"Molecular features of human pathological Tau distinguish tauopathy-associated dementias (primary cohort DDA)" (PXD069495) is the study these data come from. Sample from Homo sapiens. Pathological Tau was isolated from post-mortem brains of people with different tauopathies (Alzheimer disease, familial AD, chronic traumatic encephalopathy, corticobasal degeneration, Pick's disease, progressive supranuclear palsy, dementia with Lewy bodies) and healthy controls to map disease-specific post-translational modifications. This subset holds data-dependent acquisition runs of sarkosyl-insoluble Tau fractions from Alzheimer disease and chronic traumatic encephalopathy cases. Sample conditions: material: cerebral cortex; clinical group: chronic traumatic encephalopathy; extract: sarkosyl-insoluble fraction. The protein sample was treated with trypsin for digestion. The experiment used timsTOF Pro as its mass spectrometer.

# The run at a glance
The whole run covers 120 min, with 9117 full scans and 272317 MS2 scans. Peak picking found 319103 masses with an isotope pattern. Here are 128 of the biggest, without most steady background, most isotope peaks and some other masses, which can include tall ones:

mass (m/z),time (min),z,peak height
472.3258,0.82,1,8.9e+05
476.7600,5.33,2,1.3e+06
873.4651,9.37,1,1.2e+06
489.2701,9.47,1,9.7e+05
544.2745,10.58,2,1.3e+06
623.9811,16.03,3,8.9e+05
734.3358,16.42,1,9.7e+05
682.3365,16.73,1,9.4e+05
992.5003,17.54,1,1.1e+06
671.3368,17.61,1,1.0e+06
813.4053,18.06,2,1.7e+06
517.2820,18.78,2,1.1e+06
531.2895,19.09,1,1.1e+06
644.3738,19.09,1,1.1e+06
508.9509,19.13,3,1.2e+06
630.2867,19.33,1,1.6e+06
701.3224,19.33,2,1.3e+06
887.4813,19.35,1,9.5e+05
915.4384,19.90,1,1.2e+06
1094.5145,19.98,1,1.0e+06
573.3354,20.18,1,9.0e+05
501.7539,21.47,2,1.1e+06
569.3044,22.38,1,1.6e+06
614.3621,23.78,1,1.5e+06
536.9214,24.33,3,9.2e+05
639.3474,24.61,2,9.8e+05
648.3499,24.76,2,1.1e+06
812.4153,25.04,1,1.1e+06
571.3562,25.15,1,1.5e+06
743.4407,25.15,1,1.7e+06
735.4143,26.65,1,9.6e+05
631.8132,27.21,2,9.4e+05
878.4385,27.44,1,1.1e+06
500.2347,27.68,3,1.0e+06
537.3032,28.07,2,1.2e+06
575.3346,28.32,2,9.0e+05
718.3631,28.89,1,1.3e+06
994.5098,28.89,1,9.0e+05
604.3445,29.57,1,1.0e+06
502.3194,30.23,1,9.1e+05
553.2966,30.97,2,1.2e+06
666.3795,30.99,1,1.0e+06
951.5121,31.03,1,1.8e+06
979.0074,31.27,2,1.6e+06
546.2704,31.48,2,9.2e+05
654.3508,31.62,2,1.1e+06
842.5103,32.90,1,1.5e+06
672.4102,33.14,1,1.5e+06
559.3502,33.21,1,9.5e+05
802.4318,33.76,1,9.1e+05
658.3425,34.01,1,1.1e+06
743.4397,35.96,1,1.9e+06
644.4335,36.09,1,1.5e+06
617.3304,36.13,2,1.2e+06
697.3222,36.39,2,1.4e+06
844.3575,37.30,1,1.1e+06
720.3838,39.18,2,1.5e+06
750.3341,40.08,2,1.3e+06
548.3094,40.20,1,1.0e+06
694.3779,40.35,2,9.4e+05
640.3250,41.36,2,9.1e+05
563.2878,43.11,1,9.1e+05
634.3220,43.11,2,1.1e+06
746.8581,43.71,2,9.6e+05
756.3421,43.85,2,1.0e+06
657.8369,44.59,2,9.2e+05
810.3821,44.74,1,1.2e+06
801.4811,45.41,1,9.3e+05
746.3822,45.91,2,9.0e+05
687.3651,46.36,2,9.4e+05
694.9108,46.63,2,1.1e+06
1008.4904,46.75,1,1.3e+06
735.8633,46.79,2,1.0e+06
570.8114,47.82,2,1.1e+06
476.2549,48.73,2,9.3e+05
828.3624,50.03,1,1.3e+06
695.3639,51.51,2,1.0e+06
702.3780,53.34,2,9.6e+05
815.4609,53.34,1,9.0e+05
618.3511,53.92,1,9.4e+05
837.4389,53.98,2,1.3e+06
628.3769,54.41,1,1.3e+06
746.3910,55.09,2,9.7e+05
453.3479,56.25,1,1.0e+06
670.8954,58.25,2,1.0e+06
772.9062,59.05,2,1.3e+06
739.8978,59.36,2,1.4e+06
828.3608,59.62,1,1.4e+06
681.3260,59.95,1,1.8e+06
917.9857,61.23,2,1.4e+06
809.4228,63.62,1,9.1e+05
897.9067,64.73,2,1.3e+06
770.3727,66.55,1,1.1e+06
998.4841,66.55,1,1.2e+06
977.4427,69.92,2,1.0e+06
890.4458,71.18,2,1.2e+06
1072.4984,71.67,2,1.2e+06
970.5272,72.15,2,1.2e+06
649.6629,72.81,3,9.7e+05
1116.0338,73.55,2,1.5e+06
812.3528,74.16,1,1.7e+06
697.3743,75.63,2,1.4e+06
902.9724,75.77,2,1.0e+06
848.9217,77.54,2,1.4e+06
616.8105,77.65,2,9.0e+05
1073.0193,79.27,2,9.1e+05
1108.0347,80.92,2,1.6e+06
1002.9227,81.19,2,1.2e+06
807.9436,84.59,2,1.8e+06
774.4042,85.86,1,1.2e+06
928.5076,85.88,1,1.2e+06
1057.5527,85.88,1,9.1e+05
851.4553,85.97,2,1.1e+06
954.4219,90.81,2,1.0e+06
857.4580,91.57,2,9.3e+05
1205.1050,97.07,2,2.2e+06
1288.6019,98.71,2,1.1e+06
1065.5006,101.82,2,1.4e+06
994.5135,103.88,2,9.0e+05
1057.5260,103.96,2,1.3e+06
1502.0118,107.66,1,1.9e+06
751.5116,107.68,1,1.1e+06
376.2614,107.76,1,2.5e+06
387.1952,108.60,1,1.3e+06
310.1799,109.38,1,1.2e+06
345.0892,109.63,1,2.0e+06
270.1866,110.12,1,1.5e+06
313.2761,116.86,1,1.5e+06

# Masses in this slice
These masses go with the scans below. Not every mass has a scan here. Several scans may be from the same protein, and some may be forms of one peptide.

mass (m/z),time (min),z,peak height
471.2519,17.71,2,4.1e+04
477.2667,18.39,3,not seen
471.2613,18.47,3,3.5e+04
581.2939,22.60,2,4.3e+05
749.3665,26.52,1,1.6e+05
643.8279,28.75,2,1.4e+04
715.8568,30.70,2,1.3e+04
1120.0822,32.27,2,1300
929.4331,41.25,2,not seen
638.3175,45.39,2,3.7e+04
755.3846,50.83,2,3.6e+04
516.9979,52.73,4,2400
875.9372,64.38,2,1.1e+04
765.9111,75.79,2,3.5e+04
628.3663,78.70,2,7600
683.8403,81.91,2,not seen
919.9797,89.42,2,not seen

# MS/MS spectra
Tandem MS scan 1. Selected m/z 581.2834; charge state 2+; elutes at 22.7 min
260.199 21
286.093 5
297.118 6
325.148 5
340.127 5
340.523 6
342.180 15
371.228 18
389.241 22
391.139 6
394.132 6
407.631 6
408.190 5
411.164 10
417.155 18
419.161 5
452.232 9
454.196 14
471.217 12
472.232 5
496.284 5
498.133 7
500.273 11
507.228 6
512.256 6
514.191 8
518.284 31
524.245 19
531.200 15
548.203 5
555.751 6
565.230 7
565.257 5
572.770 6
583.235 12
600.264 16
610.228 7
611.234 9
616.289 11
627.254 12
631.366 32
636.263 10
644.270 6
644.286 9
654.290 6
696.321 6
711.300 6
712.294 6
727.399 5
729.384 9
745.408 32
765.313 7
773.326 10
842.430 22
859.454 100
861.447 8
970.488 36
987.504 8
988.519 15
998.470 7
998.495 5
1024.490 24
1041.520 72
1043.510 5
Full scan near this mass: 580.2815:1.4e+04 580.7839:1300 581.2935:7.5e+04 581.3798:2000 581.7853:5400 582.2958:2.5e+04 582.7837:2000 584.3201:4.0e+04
Peaks accounted for:
260.199  y2
389.241  y3
518.284  y4
631.366  y5
745.408  y6
859.454  y7
987.504  y8
417.155  b3
531.200  b4
644.286  b5
773.326  b6
371.228  y3-H2O
500.273  y4-H2O
727.399  y6-H2O
842.430  y7-NH3
970.488  y8-NH3
627.254  b5-NH3
616.289  a5
572.770  precursor-NH3^2
342.180  int(NNL)
471.217  int(NNLE)
Peptide: C[Propionamide]QNNLEEIK - 0.99
From: Dystonin (DST, Q03001)

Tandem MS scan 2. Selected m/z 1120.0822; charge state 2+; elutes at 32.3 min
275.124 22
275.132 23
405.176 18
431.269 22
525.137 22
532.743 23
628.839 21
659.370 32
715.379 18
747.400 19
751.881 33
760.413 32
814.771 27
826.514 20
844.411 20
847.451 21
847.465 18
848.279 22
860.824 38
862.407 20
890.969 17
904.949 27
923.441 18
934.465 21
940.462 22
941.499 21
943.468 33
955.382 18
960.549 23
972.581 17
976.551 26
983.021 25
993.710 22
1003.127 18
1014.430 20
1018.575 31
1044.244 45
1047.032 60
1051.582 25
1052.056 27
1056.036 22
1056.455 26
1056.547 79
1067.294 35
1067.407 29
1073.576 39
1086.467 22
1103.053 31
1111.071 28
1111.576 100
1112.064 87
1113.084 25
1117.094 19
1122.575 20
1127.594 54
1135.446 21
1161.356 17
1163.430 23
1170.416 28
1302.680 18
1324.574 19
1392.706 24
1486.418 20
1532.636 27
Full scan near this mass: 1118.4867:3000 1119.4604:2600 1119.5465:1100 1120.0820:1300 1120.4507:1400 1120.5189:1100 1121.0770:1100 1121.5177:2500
Peaks accounted for:
431.269  y4
659.370  y6
760.413  y7
847.451  y8
983.021  y18^2
275.124  b2
844.411  b7
943.468  b8
1056.547  b9
1127.594  b10
1392.706  b12
904.949  b16^2
940.462  b17^2
1047.032  b19^2
1111.071  precursor-H2O^2
1111.576  precursor-NH3^2
Peptide: HHVLQNDVLAHQSTVEAVNK - 0.99
From: Dystonin (DST, Q03001)

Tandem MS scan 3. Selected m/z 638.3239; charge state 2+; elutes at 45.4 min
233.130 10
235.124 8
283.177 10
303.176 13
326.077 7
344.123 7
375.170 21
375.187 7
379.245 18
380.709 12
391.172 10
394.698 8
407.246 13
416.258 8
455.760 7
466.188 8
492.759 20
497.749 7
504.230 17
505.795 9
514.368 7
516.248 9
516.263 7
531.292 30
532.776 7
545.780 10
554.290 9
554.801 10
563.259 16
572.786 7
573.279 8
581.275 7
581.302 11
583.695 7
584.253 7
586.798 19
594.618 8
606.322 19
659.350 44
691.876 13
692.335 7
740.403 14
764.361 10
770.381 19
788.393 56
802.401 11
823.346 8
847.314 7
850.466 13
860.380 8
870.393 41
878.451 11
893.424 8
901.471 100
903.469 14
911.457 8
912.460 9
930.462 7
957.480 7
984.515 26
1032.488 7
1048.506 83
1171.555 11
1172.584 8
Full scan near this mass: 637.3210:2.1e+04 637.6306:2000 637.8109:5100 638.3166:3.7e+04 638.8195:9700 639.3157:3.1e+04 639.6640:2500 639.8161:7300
Peaks accounted for:
303.176  y3
416.258  y4
531.292  y5
659.350  y6
788.393  y7
394.698  y7^2
901.471  y8
1048.506  y9
581.302  y10^2
375.170  b3
860.380  b7
770.381  y7-H2O
984.515  y9-CH4SO
516.248  y9-NH3^2
572.786  y10-NH3^2
606.322  precursor-CH4SO^2
Peptide: NIM[Oxidation]LEQDIAGR - 0.99
From: Dystonin (DST, Q03001)

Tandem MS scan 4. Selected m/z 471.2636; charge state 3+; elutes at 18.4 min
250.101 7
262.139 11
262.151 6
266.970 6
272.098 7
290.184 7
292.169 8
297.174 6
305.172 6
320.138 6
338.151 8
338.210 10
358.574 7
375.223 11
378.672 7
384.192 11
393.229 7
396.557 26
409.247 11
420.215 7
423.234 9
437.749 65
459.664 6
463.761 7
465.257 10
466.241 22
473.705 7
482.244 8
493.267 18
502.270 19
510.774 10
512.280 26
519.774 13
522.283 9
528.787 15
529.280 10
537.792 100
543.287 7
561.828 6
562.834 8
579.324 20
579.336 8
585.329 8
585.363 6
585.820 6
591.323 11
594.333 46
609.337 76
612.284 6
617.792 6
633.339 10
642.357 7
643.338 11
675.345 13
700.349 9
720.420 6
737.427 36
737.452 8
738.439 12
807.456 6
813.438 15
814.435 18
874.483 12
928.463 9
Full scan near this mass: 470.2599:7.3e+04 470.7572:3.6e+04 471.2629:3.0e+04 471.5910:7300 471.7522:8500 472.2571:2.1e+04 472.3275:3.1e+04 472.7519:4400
Peaks accounted for:
262.139  y2
375.223  y3
512.280  y4
609.337  y5
305.172  y5^2
737.427  y6
874.483  y7
437.749  y7^2
502.270  y8^2
537.792  y9^2
594.333  y10^2
396.557  y10^3
338.210  b3
409.247  b4
675.345  b6
633.339  b11^2
591.323  y5-H2O
493.267  y8-H2O^2
528.787  y9-H2O^2
529.280  y9-NH3^2
585.329  y10-H2O^2
585.820  y10-NH3^2
642.357  y11-NH3^2
510.774  b9-NH3^2
465.257  precursor-H2O^3
466.241  int(AEHK)
Peptide: [Glu->pyro-Glu]-ELIAEHKPHIDK - 0.75
From: Dystonin (DST, Q03001), if the peptide is right

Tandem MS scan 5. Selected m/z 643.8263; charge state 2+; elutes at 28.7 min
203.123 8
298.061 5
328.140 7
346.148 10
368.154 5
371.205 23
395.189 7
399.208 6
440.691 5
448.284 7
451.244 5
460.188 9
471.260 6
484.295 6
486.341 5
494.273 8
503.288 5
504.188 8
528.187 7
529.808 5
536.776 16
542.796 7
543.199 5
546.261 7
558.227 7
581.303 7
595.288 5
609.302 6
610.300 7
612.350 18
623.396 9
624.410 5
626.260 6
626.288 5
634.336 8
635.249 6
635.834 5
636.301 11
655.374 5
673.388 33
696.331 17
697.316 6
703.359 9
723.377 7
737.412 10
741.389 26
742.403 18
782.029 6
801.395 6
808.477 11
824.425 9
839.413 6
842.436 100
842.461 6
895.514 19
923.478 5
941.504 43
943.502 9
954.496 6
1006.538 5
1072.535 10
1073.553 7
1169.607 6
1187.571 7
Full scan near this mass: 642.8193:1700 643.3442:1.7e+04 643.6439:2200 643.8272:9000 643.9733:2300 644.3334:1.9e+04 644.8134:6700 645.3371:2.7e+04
Peaks accounted for:
371.205  y3
484.295  y4
612.350  y5
741.389  y6
842.436  y7
941.504  y8
471.260  y8^2
1072.535  y9
536.776  y9^2
1187.571  y10
346.148  b3
546.261  b5
723.377  y6-H2O
824.425  y7-H2O
Peptide: VDMVTEQLHSK - 0.99
From: Dystonin (DST, Q03001)
Probable second peptide in the scan: DFQSGQHVIVR/2 at m/z 643.34, with y4 486.341, y5 623.396, y7 808.477, y8 895.514

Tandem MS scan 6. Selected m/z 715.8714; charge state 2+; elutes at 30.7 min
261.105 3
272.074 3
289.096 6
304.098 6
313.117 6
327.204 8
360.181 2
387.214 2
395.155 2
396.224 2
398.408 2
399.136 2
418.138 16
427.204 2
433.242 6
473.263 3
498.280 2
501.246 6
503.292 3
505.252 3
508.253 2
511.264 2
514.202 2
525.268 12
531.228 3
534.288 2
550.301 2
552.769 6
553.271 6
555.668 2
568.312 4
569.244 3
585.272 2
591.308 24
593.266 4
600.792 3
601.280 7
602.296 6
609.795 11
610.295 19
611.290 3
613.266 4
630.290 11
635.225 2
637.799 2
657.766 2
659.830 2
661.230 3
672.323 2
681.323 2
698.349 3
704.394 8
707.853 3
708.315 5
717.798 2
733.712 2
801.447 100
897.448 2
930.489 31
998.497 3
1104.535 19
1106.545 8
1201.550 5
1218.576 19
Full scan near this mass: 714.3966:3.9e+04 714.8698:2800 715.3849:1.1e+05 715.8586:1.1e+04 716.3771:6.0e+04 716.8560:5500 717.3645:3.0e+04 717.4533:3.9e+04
Peaks accounted for:
433.242  y4
534.288  y5
591.308  y6
704.394  y7
801.447  y8
930.489  y9
1104.535  y10
552.769  y10^2
1218.576  y11
609.795  y11^2
327.204  b3
501.246  b4
630.290  b5
897.448  b8
998.497  b9
1201.550  y11-NH3
600.792  y11-H2O^2
601.280  y11-NH3^2
613.266  b5-NH3
602.296  a5
289.096  int(NC[Propionamide])
304.098  int(C[Propionamide]E)
418.138  int(NC[Propionamide]E)
568.312  int(PIGTQA)
553.271  y10^2 isotope
Peptide: LVNC[Propionamide]EPIGTQASK - 0.99
From: Dystonin (DST, Q03001)

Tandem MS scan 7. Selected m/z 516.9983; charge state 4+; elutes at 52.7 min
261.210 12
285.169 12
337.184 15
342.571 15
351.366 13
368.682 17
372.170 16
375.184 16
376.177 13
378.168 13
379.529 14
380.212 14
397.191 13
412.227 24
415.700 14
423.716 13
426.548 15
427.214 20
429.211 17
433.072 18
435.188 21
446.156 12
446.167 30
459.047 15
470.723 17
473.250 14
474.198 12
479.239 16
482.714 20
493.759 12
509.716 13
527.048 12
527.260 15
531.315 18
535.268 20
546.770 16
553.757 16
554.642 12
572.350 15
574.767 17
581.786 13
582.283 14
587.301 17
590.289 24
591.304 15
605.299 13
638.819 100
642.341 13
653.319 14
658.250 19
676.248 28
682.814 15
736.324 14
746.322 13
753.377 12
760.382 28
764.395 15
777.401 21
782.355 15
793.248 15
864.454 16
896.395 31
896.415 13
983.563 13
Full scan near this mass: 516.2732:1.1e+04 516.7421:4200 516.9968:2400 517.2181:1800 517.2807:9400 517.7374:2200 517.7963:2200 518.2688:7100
Peaks accounted for:
527.260  y4
777.401  y6
546.770  y9^2
590.289  y10^2
638.819  y11^2
474.198  b4
676.248  b6
760.382  y6-NH3
423.716  y7-H2O^2
581.786  y10-NH3^2
658.250  b6-H2O
446.167  int(WGSD)
582.283  y10-NH3^2 isotope
Peptide: TEWGSDLPSVESHLENHK - 0.90
From: Dystonin (DST, Q03001)

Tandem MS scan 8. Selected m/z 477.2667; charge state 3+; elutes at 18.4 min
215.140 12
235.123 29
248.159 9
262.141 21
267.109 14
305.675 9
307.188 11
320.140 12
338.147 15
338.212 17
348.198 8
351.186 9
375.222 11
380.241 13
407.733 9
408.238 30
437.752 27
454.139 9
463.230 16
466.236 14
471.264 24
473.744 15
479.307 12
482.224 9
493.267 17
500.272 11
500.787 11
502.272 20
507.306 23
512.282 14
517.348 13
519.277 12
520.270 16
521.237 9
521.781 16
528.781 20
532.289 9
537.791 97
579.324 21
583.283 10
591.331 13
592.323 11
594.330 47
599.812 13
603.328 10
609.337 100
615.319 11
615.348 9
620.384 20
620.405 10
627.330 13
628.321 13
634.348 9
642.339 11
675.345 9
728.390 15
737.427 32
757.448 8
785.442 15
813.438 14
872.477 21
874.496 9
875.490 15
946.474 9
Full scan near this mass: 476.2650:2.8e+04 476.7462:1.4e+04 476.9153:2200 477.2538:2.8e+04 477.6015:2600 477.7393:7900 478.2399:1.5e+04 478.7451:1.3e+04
Peaks accounted for:
262.141  y2
375.222  y3
512.282  y4
609.337  y5
737.427  y6
874.496  y7
437.752  y7^2
502.272  y8^2
537.791  y9^2
594.330  y10^2
642.339  b11^2
591.331  y5-H2O
493.267  y8-H2O^2
528.781  y9-H2O^2
338.212  b3-H2O
675.345  b6-H2O
519.277  b9-H2O^2
215.140  a2
471.264  precursor-H2O^3
267.109  int(EH)
338.147  int(AEH)
463.230  int(PHID)
500.272  int(HKPH)
Peptide: ELIAEHKPHIDK - 0.99
From: Dystonin (DST, Q03001)

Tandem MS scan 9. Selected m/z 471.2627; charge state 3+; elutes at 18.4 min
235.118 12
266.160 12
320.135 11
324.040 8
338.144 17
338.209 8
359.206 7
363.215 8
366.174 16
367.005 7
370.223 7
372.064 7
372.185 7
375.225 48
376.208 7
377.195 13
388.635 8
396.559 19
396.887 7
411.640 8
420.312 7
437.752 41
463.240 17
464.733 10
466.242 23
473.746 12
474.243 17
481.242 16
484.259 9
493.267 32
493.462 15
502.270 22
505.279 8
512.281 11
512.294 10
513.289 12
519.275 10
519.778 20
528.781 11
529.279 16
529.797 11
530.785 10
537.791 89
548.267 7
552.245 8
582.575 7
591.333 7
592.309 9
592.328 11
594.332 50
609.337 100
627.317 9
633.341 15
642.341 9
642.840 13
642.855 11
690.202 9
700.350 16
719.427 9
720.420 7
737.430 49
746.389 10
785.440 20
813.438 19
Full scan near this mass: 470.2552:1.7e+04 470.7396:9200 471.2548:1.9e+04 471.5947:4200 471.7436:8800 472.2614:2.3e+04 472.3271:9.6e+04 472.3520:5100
Against scan 8, the neutral mass is about 18.01 Da lighter. Shared peaks include that scan's y3, y4, y5, y6, y7^2, y8^2, y9^2 and y10^2. Moved by the same mass, divided by the ion's charge: scan 8's b11^2 to 633.341.
Peaks accounted for:
375.225  y3
512.281  y4
609.337  y5
737.430  y6
437.752  y7^2
502.270  y8^2
537.791  y9^2
594.332  y10^2
396.559  y10^3
338.209  b3
519.275  b9^2
633.341  b11^2
591.333  y5-H2O
592.309  y5-NH3
719.427  y6-H2O
493.267  y8-H2O^2
528.781  y9-H2O^2
529.279  y9-NH3^2
785.440  b7-H2O
235.118  int(PH)
266.160  int(HK)
320.135  int(AEH-H2O)
338.144  int(AEH)
363.215  int(HKP)
466.242  int(AEHK)
Peptide: [Glu->pyro-Glu]-ELIAEHKPHIDK - 0.75
From: Dystonin (DST, Q03001), if the peptide is right

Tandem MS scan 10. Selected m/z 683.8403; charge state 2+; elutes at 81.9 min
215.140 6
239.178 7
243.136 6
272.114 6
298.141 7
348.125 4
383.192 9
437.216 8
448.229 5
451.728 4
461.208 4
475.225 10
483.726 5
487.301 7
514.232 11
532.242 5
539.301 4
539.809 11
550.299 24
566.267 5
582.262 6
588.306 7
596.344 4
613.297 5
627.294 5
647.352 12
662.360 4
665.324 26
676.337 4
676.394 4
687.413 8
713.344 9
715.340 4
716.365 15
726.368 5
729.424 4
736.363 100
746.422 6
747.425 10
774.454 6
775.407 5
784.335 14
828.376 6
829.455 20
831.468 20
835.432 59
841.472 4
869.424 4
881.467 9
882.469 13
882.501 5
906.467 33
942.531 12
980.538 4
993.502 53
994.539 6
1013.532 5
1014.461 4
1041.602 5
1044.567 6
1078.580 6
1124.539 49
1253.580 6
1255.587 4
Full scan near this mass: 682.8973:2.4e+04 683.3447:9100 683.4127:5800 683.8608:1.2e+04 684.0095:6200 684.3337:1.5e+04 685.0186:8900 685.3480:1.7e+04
Peaks accounted for:
437.216  y3
550.299  y4
665.324  y5
736.363  y6
835.432  y7
906.467  y8
993.502  y9
1124.539  y10
1253.580  y11
627.294  y11^2
243.136  b2
461.208  b4
532.242  b5
514.232  b5-H2O
613.297  b6-H2O
215.140  a2
348.125  int(EMS)
Peptide: LEMSAVADIFDR - 0.99
From: Dystonin (DST, Q03001)

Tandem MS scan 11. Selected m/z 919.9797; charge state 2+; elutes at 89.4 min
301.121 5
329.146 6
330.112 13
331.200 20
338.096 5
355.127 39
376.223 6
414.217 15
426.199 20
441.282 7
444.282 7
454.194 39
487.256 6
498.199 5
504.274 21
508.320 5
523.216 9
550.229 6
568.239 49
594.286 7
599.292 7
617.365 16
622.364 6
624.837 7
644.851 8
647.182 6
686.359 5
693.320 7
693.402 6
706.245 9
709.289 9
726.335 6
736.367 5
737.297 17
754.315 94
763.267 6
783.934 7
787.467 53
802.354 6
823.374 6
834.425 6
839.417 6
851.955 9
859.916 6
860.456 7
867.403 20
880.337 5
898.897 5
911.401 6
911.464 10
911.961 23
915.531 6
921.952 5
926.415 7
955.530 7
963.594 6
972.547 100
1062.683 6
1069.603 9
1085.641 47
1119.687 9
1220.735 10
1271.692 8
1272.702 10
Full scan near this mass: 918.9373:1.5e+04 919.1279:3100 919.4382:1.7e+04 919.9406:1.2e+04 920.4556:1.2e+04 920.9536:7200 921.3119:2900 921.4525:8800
Peaks accounted for:
376.223  y4
504.274  y5
617.365  y6
787.467  y8
915.531  y9
972.547  y10
1085.641  y11
1271.692  y12
355.127  b3
454.194  b4
568.239  b5
754.315  b6
867.403  b7
487.256  y5-NH3
955.530  y10-NH3
338.096  b3-NH3
550.229  b5-H2O
737.297  b6-NH3
426.199  a4
911.464  precursor-NH3^2
329.146  int(DVN)
414.217  int(NWL)
1272.702  y12 isotope
Peptide: [Gln->pyro-Glu]-QQDVNWLGQGLIQSAAK - 0.99
From: Dystonin (DST, Q03001)

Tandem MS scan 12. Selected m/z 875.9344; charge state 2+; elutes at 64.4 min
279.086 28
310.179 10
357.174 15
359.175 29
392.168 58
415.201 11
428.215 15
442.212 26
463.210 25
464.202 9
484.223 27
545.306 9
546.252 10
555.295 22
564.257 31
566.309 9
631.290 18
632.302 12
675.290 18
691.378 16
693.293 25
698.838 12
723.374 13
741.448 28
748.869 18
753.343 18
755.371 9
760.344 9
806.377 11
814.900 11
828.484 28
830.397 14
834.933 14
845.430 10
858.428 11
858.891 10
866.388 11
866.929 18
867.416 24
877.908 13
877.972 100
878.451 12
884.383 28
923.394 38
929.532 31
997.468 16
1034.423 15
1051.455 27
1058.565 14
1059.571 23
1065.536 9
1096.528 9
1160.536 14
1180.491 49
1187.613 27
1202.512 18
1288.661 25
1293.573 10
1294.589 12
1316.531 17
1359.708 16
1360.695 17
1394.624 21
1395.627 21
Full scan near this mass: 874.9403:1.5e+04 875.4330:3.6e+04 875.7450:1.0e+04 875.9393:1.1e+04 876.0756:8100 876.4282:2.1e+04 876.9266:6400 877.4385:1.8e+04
Peaks accounted for:
741.448  y7
828.484  y8
929.532  y9
1058.565  y10
1187.613  y11
1288.661  y12
1359.708  y13
279.086  b2
392.168  b3
463.210  b4
564.257  b5
693.293  b6
923.394  b8
546.252  b5-H2O
675.290  b6-H2O
866.929  precursor-H2O^2
867.416  precursor-NH3^2
Peptide: M[Oxidation]MLATEETSPDLVGIK - 0.70; MM[Oxidation]LATEETSPDLVGIK - 0.25
Same sequence; the site is what is uncertain.
From: Dystonin (DST, Q03001)

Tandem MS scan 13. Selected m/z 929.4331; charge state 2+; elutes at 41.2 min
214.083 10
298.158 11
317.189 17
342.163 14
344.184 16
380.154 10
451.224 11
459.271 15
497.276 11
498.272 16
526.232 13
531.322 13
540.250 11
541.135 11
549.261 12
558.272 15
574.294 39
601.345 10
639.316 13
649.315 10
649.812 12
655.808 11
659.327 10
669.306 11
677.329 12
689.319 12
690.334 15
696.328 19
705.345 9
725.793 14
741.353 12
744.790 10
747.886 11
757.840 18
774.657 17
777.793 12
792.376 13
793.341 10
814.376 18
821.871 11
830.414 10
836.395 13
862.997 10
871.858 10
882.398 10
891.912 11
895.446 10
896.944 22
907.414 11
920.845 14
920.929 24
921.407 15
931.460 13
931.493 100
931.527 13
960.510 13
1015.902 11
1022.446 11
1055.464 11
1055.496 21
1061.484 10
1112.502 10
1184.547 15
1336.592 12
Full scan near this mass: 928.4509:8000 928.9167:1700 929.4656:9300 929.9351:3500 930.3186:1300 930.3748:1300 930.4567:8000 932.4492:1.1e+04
Peaks accounted for:
459.271  y4
574.294  y5
689.319  y6
677.329  y12^2
741.353  y13^2
1336.592  y12-NH3
920.929  precursor-NH3^2
Peptide: STSTQGLEHDLDDVNAR - 0.90
From: Dystonin (DST, Q03001)

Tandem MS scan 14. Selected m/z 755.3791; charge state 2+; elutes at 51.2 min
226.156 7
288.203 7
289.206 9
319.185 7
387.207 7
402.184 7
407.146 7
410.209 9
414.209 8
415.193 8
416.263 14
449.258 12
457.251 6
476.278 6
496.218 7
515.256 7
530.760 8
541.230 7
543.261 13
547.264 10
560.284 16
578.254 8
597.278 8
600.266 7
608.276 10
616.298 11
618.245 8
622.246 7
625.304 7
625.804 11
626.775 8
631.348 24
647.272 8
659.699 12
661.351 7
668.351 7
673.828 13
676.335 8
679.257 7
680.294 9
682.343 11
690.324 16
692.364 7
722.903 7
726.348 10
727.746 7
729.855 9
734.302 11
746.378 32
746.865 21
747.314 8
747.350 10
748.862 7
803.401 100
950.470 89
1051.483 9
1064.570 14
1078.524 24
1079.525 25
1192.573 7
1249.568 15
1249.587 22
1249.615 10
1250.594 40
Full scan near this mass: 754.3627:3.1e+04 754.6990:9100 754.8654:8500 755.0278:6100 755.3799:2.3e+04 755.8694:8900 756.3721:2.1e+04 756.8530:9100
Peaks accounted for:
288.203  y2
416.263  y3
631.348  y5
746.378  y6
803.401  y7
950.470  y8
1078.524  y9
1192.573  y10
1249.587  y11
625.304  y11^2
560.284  b5
530.760  y9-H2O^2
616.298  y11-H2O^2
414.209  b4-H2O
415.193  b4-NH3
543.261  b5-NH3
690.324  b6-NH3
747.350  b7-NH3
746.865  precursor-NH3^2
1079.525  y9 isotope
Peptide: FLGNQFGDSQQLR - 0.99
From: Dystonin (DST, Q03001)

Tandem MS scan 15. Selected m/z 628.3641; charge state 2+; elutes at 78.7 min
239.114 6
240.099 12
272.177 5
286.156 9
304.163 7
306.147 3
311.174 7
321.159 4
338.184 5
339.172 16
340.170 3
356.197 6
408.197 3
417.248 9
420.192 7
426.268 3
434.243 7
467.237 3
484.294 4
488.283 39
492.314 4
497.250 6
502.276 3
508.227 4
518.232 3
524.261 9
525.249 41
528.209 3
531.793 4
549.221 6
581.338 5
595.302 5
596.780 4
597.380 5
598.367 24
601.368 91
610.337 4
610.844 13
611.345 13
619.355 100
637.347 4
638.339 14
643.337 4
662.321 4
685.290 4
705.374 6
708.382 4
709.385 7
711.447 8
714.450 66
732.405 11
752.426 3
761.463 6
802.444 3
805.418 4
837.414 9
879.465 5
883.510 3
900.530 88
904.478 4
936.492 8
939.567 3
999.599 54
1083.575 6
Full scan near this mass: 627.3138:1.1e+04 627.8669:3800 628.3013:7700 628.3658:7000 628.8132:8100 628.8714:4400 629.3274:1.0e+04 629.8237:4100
Peaks accounted for:
304.163  y2
417.248  y3
488.283  y4
601.368  y5
714.450  y6
900.530  y7
999.599  y8
356.197  b3
286.156  y2-H2O
883.510  y7-NH3
239.114  b2-H2O
240.099  b2-NH3
338.184  b3-H2O
524.261  b4-H2O
525.249  b4-NH3
637.347  b5-H2O
638.339  b5-NH3
619.355  precursor-H2O^2
484.294  int(WLLA)
Peptide: QQVWLLALER - 0.99
From: Dystonin (DST, Q03001) (or a close relative)

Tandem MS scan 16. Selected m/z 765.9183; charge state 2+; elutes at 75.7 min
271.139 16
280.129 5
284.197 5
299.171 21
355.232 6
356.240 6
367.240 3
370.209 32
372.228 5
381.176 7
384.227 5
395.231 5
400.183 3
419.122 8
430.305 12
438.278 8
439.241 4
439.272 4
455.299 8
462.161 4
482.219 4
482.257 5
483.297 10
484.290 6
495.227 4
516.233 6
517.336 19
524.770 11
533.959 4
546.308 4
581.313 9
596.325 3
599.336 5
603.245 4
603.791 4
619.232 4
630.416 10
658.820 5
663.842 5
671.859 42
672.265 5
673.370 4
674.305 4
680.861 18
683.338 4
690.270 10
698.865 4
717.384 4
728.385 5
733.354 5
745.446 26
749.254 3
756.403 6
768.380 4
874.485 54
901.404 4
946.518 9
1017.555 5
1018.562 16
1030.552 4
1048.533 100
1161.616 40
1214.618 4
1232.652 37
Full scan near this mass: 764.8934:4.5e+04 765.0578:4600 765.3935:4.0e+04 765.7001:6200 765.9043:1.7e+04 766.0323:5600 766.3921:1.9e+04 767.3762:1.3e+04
Peaks accounted for:
430.305  y4
517.336  y5
630.416  y6
745.446  y7
874.485  y8
1048.533  y9
524.770  y9^2
1161.616  y10
581.313  y10^2
1232.652  y11
680.861  y12^2
299.171  b3
370.209  b4
483.297  b5
901.404  b8
671.859  y12-H2O^2
455.299  a5
271.139  int(AQA)
284.197  int(ALV)
384.227  int(AQAL)
419.122  int(C[Propionamide]ED)
Peptide: VAQALC[Propionamide]EDLSALVK - 0.99
From: Dystonin (DST, Q03001)

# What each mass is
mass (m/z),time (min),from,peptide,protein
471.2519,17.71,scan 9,[Glu->pyro-Glu]-ELIAEHKPHIDK (uncertain),"DST, if the peptide is right"
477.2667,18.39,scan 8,ELIAEHKPHIDK,DST
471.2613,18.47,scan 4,[Glu->pyro-Glu]-ELIAEHKPHIDK (uncertain),"DST, if the peptide is right"
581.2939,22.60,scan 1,C[Propionamide]QNNLEEIK,DST
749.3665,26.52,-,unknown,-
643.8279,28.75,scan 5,VDMVTEQLHSK,DST
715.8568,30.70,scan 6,LVNC[Propionamide]EPIGTQASK,DST
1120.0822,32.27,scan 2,HHVLQNDVLAHQSTVEAVNK,DST
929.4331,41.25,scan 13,STSTQGLEHDLDDVNAR,DST
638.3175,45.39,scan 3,NIM[Oxidation]LEQDIAGR,DST
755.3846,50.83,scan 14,FLGNQFGDSQQLR,DST
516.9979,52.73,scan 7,TEWGSDLPSVESHLENHK,DST
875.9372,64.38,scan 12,M[Oxidation]MLATEETSPDLVGIK (site uncertain),DST
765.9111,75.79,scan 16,VAQALC[Propionamide]EDLSALVK,DST
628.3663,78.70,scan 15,QQVWLLALER,DST (or a close relative)
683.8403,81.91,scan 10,LEMSAVADIFDR,DST
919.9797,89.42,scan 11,[Gln->pyro-Glu]-QQDVNWLGQGLIQSAAK,DST

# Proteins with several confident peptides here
- Scans 1, 2, 3, 5, 6, 7, 8, 10, 11, 12, 13, 14, 15 and 16: 14 peptides of Dystonin (DST, Q03001). These scans cover residues 625-642, 4200-4210, 4795-4808, 4974-4982, 5043-5053, 5237-5252, 5339-5372, 5524-5536, 5985-5996, 6420-6439, 7153-7162, 7236-7247 and 7308-7320 of its 7570 residues. 1 of the peptides could also come from a close relative. Scans 4 and 9 may belong here too.